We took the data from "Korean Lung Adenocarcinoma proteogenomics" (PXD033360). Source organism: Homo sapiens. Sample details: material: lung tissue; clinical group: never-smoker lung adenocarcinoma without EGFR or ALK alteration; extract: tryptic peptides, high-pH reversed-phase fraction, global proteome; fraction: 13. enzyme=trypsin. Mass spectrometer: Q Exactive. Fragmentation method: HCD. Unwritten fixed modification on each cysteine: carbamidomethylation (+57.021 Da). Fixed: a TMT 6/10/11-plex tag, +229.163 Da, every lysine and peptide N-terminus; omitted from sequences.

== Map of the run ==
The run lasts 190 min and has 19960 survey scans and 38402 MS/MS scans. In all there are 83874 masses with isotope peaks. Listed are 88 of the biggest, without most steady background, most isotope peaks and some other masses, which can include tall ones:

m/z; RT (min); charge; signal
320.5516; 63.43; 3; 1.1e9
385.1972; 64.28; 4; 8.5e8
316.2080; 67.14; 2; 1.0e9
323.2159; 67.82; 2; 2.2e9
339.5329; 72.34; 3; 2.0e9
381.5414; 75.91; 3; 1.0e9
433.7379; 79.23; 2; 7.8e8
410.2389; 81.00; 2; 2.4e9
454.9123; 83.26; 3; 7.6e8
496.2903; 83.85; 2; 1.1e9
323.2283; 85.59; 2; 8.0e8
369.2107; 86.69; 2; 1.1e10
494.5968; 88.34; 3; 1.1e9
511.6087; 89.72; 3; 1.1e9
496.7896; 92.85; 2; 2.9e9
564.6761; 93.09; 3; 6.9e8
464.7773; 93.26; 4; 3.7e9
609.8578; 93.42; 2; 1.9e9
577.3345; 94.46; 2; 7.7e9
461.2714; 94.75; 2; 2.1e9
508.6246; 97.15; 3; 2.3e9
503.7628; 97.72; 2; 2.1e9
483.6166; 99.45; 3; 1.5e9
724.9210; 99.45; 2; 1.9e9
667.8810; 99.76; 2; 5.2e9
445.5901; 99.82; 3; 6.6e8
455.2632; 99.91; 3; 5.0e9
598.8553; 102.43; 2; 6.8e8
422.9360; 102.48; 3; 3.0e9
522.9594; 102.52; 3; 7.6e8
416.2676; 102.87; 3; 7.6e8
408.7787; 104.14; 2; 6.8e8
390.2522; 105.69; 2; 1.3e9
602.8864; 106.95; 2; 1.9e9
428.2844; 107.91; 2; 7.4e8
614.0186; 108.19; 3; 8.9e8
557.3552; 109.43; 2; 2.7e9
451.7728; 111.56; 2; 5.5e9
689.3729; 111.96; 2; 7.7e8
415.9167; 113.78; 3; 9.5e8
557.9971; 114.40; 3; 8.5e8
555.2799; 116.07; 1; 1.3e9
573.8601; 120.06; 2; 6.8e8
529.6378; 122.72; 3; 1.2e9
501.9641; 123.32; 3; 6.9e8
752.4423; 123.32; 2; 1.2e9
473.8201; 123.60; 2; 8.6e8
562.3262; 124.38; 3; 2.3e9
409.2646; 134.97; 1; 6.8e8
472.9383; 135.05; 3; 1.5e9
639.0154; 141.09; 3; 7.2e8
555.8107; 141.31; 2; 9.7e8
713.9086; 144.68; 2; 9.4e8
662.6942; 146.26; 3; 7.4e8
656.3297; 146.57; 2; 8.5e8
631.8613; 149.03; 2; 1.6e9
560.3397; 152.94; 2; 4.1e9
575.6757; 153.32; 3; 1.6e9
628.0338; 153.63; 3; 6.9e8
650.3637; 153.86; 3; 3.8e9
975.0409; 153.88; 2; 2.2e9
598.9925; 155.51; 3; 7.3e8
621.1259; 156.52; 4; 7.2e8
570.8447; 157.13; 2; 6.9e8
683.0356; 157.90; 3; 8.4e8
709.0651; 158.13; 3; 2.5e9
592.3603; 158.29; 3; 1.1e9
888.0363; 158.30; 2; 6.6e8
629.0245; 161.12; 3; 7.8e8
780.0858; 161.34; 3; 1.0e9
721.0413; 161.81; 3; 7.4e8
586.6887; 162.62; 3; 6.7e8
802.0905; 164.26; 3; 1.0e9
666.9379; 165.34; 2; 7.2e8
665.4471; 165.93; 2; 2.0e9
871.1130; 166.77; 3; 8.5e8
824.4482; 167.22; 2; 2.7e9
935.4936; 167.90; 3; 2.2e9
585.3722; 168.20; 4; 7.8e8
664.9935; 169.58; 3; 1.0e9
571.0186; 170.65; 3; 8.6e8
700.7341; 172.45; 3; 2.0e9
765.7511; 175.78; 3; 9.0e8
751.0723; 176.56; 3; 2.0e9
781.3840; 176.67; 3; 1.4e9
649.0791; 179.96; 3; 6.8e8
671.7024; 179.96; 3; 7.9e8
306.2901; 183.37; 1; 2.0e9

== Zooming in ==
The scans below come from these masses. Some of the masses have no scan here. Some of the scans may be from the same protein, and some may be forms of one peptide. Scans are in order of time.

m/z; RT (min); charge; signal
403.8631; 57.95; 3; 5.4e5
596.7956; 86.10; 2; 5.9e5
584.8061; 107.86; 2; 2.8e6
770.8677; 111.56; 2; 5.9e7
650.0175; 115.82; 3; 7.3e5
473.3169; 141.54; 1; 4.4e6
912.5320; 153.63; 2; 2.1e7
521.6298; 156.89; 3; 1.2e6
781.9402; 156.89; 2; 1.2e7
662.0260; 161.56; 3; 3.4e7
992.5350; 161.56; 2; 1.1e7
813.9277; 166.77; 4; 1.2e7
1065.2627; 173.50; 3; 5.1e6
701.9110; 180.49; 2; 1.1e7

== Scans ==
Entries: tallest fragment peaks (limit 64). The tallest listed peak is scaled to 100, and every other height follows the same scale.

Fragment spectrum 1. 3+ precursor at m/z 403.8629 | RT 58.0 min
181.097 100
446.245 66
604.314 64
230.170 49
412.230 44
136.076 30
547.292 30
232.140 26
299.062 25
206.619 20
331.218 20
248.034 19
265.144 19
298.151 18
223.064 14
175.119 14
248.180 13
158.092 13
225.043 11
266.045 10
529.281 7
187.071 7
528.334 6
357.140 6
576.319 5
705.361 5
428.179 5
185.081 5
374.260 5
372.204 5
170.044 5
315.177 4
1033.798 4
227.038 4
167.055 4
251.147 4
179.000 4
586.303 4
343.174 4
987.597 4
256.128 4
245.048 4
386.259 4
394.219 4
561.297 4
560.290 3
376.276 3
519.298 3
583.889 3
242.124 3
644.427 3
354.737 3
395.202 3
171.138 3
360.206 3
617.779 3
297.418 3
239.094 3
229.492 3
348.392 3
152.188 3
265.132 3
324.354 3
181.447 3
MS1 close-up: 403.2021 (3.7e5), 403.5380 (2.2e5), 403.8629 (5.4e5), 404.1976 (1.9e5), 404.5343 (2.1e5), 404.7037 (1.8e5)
Best match: TDTGEPM(ox)GR picked at isotope +1
Estimated probability: 80%
Could also be: TDTGEP(ox)MGR picked at isotope +1 (10%)
From: Heat shock protein HSP 90-alpha (HSP90AA1, P07900)
Labelled peaks for the first candidate: {"y1-NH3": 158.092, "y1": 175.119, "intact tag": 230.170, "y2": 232.140, "y3-CH4SO": 315.177, "b1": 331.218, "y4-CH4SO": 412.230, "b2": 446.245, "a3": 519.298, "b3-H2O": 529.281, "b3": 547.292, "a4": 576.319, "b4-H2O": 586.303, "b4": 604.314}

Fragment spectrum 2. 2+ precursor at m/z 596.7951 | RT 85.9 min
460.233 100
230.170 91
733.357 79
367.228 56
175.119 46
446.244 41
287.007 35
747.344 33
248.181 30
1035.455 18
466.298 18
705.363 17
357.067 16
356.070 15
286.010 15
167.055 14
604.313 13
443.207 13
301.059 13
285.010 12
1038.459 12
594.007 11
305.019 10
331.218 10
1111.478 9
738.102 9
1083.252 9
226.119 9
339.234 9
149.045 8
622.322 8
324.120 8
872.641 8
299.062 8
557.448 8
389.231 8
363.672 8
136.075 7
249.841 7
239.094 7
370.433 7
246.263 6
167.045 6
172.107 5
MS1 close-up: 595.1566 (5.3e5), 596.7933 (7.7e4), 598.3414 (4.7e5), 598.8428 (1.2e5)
Best match: TDTGEPMGR
Estimated probability: 95%
From: Heat shock protein HSP 90-alpha (HSP90AA1, P07900)
Labelled peaks: {"y1": 175.119, "intact tag": 230.170, "b1": 331.218, "y4-NH3": 443.207, "b2": 446.244, "y4": 460.233, "b4": 604.313, "a5": 705.363, "b5": 733.357, "y7": 747.344}

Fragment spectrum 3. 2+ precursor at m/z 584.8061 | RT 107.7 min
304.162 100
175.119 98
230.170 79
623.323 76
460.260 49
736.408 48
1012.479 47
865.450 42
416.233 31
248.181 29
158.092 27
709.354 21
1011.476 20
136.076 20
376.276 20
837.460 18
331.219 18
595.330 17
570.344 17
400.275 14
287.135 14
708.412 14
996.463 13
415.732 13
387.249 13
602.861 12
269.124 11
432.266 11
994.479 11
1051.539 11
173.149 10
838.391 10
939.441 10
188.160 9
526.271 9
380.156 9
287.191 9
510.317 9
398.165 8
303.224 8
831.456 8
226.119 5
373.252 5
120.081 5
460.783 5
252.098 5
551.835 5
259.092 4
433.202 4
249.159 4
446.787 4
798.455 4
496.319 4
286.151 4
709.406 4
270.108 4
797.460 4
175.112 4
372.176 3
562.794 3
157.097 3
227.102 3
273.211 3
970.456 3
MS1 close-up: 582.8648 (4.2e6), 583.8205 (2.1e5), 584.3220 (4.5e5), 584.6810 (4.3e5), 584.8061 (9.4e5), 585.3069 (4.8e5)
Best match: TEYLEER
Estimated probability: 98%
From: Heat shock protein HSP 90-alpha (HSP90AA1, P07900) (or a close relative)
Labelled peaks: {"imm(Y)": 136.076, "y1-NH3": 158.092, "y1": 175.119, "intact tag": 230.170, "int EE": 259.092, "y2-H2O": 286.151, "y2-NH3": 287.135, "a1": 303.224, "y2": 304.162, "b1": 331.219, "int LEE": 372.176, "a2": 432.266, "y3": 433.202, "b2": 460.260, "a3": 595.330, "b3": 623.323, "a4": 708.412, "y5": 709.354, "b4": 736.408, "a5": 837.460, "y6": 838.391, "b5": 865.450}

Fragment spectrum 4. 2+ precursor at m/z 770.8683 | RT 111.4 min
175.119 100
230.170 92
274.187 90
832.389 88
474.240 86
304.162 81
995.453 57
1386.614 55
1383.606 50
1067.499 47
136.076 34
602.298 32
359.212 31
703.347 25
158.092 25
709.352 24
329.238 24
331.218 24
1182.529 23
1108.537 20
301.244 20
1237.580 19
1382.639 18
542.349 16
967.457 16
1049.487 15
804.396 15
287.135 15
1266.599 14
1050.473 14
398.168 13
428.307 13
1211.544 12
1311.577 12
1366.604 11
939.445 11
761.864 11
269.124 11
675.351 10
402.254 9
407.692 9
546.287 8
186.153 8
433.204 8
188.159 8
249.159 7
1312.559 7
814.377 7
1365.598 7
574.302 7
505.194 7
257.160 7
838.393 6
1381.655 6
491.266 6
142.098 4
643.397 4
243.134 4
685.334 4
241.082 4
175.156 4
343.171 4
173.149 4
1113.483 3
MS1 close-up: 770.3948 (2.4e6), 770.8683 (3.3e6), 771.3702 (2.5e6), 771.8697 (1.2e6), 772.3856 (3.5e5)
Against scan 3, this peptide measures about 372.12 Da heavier. The peaks in common include scan 3's y1, y2, y3, y5 and y6. Shifted by that mass: scan 3's b1 to 703.347 (b4 here), b2 to 832.389 (b5 here), b3 to 995.453 (b6 here), b4 to 1108.537 (b7 here), b5 to 1237.580 (b8 here).
Best match: EDQTEYLEER
Estimated probability: 99%
From: Heat shock protein HSP 90-alpha (HSP90AA1, P07900) (or a close relative)
Labelled peaks: {"imm(Y)": 136.076, "y1-NH3": 158.092, "y1": 175.119, "intact tag": 230.170, "int LE": 243.134, "y2-NH3": 287.135, "y2": 304.162, "a1": 331.218, "b1": 359.212, "y3": 433.204, "b2": 474.240, "y4": 546.287, "a3": 574.302, "b3": 602.298, "a4": 675.351, "b4-H2O": 685.334, "b4": 703.347, "y5": 709.352, "precursor-H2O(2+)": 761.864, "a5": 804.396, "b5-H2O": 814.377, "b5": 832.389, "y6": 838.393, "y7": 939.445, "a6": 967.457, "b6": 995.453, "y8-H2O": 1049.487, "y8-NH3": 1050.473, "y8": 1067.499, "b7": 1108.537, "y9": 1182.529, "b8": 1237.580}

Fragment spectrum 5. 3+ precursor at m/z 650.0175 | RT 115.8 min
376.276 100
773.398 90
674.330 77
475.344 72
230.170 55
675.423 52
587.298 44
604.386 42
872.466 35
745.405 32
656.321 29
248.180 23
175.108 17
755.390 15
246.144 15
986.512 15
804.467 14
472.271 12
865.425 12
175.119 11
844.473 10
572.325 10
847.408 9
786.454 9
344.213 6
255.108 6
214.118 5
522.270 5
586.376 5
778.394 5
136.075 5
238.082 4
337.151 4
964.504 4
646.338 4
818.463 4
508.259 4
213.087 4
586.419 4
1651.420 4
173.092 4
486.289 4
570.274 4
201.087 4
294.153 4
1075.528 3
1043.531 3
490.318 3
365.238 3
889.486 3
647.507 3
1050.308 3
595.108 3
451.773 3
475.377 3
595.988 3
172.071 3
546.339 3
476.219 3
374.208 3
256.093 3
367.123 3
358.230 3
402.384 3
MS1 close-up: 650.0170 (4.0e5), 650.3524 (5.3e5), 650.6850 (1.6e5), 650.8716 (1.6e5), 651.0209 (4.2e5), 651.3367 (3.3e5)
Best match: NQDSVVNGTEAEVK
Estimated probability: 99%
From: Striatin (STRN, O43815)
Labelled peaks: {"int NG": 172.071, "int EA-CO": 173.092, "int EA": 201.087, "int VN": 214.118, "intact tag": 230.170, "b1": 344.213, "y1": 376.276, "b2": 472.271, "y2": 475.344, "b3-NH3": 570.274, "y3-H2O": 586.376, "b3": 587.298, "y3": 604.386, "a4": 646.338, "b4-H2O": 656.321, "b4": 674.330, "y4": 675.423, "a5": 745.405, "b5-H2O": 755.390, "b5": 773.398, "y5-H2O": 786.454, "y5": 804.467, "a6": 844.473, "b6": 872.466, "b7": 986.512, "b8": 1043.531}

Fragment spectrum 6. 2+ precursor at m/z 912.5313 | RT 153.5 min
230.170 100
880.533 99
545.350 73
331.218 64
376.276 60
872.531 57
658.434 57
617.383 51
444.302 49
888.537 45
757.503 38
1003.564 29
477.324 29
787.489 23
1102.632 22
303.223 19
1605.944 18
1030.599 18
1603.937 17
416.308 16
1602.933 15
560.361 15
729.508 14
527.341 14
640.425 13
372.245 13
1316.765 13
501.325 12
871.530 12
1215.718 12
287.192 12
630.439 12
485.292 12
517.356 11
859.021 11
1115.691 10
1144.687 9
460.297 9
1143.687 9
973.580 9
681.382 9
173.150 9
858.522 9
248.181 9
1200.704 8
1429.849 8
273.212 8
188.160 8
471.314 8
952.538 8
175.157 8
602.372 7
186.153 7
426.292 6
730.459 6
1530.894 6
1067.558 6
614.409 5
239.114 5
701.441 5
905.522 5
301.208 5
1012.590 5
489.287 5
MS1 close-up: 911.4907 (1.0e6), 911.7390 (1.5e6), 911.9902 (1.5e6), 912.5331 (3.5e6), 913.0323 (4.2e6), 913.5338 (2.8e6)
Best match: TLTIVDTGIGM(ox)TK
Estimated probability: 50%
Could also be: TLTLVDTGIGM(ox)TK (50%)
From: Heat shock protein HSP 90-alpha (HSP90AA1, P07900) (or a close relative)
Labelled peaks for the first candidate: {"intact tag": 230.170, "a1": 303.223, "b1": 331.218, "y1": 376.276, "a2": 416.308, "b2-H2O": 426.292, "b2": 444.302, "y2-NH3": 460.297, "y2": 477.324, "a3": 517.356, "b3-H2O": 527.341, "b3": 545.350, "y3-CH4SO": 560.361, "y4-CH4SO": 617.383, "a4": 630.439, "b4-H2O": 640.425, "b4": 658.434, "y4": 681.382, "a5": 729.508, "b5": 757.503, "y6-CH4SO": 787.489, "b6": 872.531, "precursor-CH4SO(2+)": 880.533, "y7-CH4SO": 888.537, "y7": 952.538, "b7": 973.580, "y8-CH4SO": 1003.564, "b8-H2O": 1012.590, "b8": 1030.599, "y8": 1067.558, "y9-CH4SO": 1102.632, "a9": 1115.691, "b9": 1143.687, "b9 13C": 1144.687, "b10": 1200.704, "y10-CH4SO": 1215.718, "y11-CH4SO": 1316.765, "y12-CH4SO": 1429.849}

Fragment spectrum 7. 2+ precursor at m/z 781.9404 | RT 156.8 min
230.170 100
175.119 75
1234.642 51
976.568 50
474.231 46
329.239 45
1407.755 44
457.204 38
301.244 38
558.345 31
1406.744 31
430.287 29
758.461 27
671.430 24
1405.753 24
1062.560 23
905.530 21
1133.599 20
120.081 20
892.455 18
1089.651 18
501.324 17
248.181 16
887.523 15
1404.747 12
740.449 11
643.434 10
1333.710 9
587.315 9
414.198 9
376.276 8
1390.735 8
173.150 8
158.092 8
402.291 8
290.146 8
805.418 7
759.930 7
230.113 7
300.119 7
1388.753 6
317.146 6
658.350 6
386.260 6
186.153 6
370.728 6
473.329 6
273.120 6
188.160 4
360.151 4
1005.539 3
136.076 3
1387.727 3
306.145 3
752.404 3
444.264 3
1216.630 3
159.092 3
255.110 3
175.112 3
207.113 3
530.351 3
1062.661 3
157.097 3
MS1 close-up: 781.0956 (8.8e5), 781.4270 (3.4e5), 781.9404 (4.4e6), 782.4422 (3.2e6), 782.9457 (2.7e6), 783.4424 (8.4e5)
Best match: VTAGISFAIPSDR
Estimated probability: 99%
From: Serine protease HTRA3 (HTRA3, P83110) (or a close relative)
Labelled peaks: {"imm(F)": 120.081, "y1-NH3": 158.092, "y1": 175.119, "int TAG": 230.113, "intact tag": 230.170, "y2-NH3": 273.120, "y2": 290.146, "int PSD": 300.119, "a1": 301.244, "int SFA": 306.145, "b1": 329.239, "y3-NH3": 360.151, "a2": 402.291, "b2": 430.287, "y4-NH3": 457.204, "a3": 473.329, "y4": 474.231, "b3": 501.324, "a4": 530.351, "b4": 558.345, "y5": 587.315, "a5": 643.434, "y6": 658.350, "b5": 671.430, "b6-H2O": 740.449, "b6": 758.461, "y7": 805.418, "b7-H2O": 887.523, "y8": 892.455, "b7": 905.530, "b8": 976.568, "y9": 1005.539, "y10": 1062.560, "b9": 1089.651, "y11": 1133.599, "y12-H2O": 1216.630, "y12": 1234.642, "b12": 1388.753}

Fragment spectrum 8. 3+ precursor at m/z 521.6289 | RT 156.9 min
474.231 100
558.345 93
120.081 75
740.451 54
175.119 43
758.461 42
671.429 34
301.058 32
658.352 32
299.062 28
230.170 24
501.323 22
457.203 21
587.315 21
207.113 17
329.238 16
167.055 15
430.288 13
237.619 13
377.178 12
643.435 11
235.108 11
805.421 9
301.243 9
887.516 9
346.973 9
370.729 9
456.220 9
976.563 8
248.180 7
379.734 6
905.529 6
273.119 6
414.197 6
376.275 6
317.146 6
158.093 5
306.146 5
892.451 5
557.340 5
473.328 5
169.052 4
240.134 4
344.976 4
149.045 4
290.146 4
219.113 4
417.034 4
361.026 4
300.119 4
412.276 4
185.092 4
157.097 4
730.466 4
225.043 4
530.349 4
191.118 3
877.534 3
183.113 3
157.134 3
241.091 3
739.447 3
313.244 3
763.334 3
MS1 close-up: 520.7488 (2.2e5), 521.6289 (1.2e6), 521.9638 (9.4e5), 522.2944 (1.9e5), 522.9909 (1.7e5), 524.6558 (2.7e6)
The same neutral mass as scan 7, at another charge and at about the same time. Shared peaks include that scan's b8, y1, y2, y4, y5, y6, y7 and y8.
Best match: VTAGISFAIPSDR
Estimated probability: 99%
From: Serine protease HTRA3 (HTRA3, P83110) (or a close relative)
Labelled peaks: {"imm(F)": 120.081, "int PS-CO": 157.097, "y1-NH3": 158.093, "y1": 175.119, "int PS": 185.092, "int FA-CO": 191.118, "int SF-CO": 207.113, "int FA": 219.113, "intact tag": 230.170, "int SF": 235.108, "y4(2+)": 237.619, "y2-NH3": 273.119, "y2": 290.146, "int PSD": 300.119, "a1": 301.243, "int SFA": 306.146, "b1": 329.238, "y3": 377.178, "b2-H2O": 412.276, "b2": 430.288, "y4-H2O": 456.220, "y4-NH3": 457.203, "a3": 473.328, "y4": 474.231, "b3": 501.323, "a4": 530.349, "b4": 558.345, "y5": 587.315, "a5": 643.435, "y6": 658.352, "b5": 671.429, "a6": 730.466, "b6-H2O": 740.451, "b6": 758.461, "y7": 805.421, "a7": 877.534, "b7-H2O": 887.516, "y8": 892.451, "b7": 905.529, "b8": 976.563}

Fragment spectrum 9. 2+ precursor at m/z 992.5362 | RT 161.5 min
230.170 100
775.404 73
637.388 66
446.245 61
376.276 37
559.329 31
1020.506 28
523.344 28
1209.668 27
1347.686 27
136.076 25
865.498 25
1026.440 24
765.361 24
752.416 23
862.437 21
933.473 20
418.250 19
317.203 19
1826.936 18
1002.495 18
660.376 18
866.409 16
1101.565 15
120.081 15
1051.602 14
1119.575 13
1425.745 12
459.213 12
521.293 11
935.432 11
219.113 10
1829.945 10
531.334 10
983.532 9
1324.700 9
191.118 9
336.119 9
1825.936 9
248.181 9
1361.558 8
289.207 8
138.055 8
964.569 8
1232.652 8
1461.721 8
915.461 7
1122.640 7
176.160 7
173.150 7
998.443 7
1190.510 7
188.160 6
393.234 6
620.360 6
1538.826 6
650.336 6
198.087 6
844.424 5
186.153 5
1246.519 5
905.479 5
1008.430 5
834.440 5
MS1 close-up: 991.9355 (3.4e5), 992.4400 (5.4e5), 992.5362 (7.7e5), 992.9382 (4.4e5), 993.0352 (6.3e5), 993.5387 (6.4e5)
Best match: SELTDSASVLDNFK
Estimated probability: 99%
From: Striatin (STRN, O43815)
Labelled peaks: {"imm(F)": 120.081, "intact tag": 230.170, "a1": 289.207, "b1": 317.203, "y1": 376.276, "a2": 418.250, "b2": 446.245, "y2": 523.344, "a3": 531.334, "b3": 559.329, "y3-NH3": 620.360, "y3": 637.388, "b4": 660.376, "y4": 752.416, "b5": 775.404, "y13(2+)": 834.440, "b6-H2O": 844.424, "b6": 862.437, "y5": 865.498, "a7": 905.479, "b7-H2O": 915.461, "b7": 933.473, "y6": 964.569, "precursor-H2O(2+)": 983.532, "b8-H2O": 1002.495, "b8": 1020.506, "y7": 1051.602, "b9-H2O": 1101.565, "b9": 1119.575, "y8": 1122.640, "y9": 1209.668, "b10": 1232.652, "y10": 1324.700, "b11": 1347.686, "y11": 1425.745, "b12": 1461.721, "y12": 1538.826}

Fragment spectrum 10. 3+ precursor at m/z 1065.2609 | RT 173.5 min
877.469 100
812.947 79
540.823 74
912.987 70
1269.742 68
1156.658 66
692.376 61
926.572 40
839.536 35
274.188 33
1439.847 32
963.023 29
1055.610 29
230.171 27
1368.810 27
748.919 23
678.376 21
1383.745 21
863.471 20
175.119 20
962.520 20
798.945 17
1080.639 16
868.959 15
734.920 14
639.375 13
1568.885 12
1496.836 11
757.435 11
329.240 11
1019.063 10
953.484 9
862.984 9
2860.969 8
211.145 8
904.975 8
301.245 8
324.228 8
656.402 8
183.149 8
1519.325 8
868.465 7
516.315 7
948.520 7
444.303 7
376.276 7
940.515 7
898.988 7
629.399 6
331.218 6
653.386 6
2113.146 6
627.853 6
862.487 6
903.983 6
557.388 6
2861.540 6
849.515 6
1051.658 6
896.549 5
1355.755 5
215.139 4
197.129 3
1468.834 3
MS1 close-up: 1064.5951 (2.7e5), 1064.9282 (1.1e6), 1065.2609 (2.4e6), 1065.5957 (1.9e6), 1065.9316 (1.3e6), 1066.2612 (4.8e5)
Best match: VNGRPLVDSSELQEAVLTESPLLLEVR picked at isotope +1
Estimated probability: 99%
From: Serine protease HTRA3 (HTRA3, P83110)
Labelled peaks: {"y1": 175.119, "int PL-CO": 183.149, "int LT-H2O": 197.129, "int PL": 211.145, "int LT": 215.139, "intact tag": 230.171, "y2": 274.188, "a1": 301.245, "int PLL": 324.228, "b1": 329.240, "y4": 516.315, "b8(2+)": 540.823, "b10(2+)": 627.853, "y5": 629.399, "b4-NH3": 639.375, "b4": 656.402, "b11(2+)": 692.376, "b12(2+)": 748.919, "b13(2+)": 812.947, "y7": 839.536, "b6-NH3": 849.515, "b14-H2O(2+)": 868.465, "b14-NH3(2+)": 868.959, "b14(2+)": 877.469, "b15-H2O(2+)": 903.983, "b15(2+)": 912.987, "y8": 926.572, "b16(2+)": 962.520, "b16(2+) 13C": 963.023, "b17(2+)": 1019.063, "y9": 1055.610, "b8": 1080.639, "y10": 1156.658, "y11": 1269.742, "a11": 1355.755, "y12": 1368.810, "b11": 1383.745, "y13": 1439.847, "a12": 1468.834, "b12": 1496.836, "y14": 1568.885, "y19": 2113.146}

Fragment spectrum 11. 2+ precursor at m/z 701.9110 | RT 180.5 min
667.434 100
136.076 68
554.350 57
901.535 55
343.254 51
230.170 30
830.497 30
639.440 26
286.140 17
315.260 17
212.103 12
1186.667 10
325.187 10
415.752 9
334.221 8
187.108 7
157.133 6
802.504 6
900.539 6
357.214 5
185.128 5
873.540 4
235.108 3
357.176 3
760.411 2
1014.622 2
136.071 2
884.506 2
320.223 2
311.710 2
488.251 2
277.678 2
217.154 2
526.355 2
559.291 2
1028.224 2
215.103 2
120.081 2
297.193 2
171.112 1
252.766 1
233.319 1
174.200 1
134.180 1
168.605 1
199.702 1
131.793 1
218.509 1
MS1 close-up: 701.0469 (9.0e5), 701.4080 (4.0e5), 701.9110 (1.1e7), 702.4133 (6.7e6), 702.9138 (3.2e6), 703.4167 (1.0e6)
Best match: IPNIYAIGDVV
Estimated probability: 99%
From: Dihydrolipoyl dehydrogenase, mitochondrial (DLD, P09622)
Labelled peaks: {"imm(Y)": 136.076, "int AI-CO": 157.133, "int IG": 171.112, "int AI": 185.128, "int DV-CO": 187.108, "int PN": 212.103, "int DV": 215.103, "y2": 217.154, "intact tag": 230.170, "int YA": 235.108, "int IGD": 286.140, "a1": 315.260, "int PNI": 325.187, "b1": 343.254, "int AIGD": 357.176, "int PNIY": 488.251, "a3": 526.355, "b3": 554.350, "int PNIYA": 559.291, "a4": 639.440, "b4": 667.434, "a5": 802.504, "b5": 830.497, "a6": 873.540, "b6-NH3": 884.506, "b6": 901.535, "b7": 1014.622, "b9": 1186.667}

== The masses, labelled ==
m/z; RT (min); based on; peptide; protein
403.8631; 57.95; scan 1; TDTGEPM(ox)GR picked at isotope +1 (site uncertain); HSP90AA1
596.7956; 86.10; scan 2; TDTGEPMGR; HSP90AA1
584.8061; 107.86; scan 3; TEYLEER; HSP90AA1 (or a close relative)
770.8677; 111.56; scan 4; EDQTEYLEER; HSP90AA1 (or a close relative)
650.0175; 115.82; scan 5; NQDSVVNGTEAEVK; STRN
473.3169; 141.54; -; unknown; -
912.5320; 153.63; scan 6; TLTIVDTGIGM(ox)TK (I or L uncertain); HSP90AA1 (or a close relative)
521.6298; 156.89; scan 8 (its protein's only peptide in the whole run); VTAGISFAIPSDR; HTRA3 (or a close relative) (rests on one peptide)
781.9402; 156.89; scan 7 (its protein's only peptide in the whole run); VTAGISFAIPSDR; HTRA3 (or a close relative) (rests on one peptide)
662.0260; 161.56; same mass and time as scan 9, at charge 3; SELTDSASVLDNFK; STRN
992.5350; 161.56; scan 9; SELTDSASVLDNFK; STRN
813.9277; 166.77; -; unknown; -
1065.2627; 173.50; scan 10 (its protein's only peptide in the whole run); VNGRPLVDSSELQEAVLTESPLLLEVR picked at isotope +1; HTRA3 (rests on one peptide)
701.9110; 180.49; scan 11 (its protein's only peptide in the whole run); IPNIYAIGDVV; DLD (rests on one peptide)

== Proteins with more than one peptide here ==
- Scans 1, 2, 3, 4 and 6: 4 peptides of Heat shock protein HSP 90-alpha (HSP90AA1, P07900). These scans cover residues 88-100, 174-182 and 192-201 of its 732 residues. 3 of the peptides could also come from a close relative.
- Scans 5 and 9: 2 peptides of Striatin (STRN, O43815). These scans cover residues 201-214 and 222-235 of its 780 residues.
- Scans 7, 8 and 10: 2 peptides of Serine protease HTRA3 (HTRA3, P83110). These scans cover residues 324-336 and 411-437 of its 453 residues. 1 of the peptides could also come from a close relative.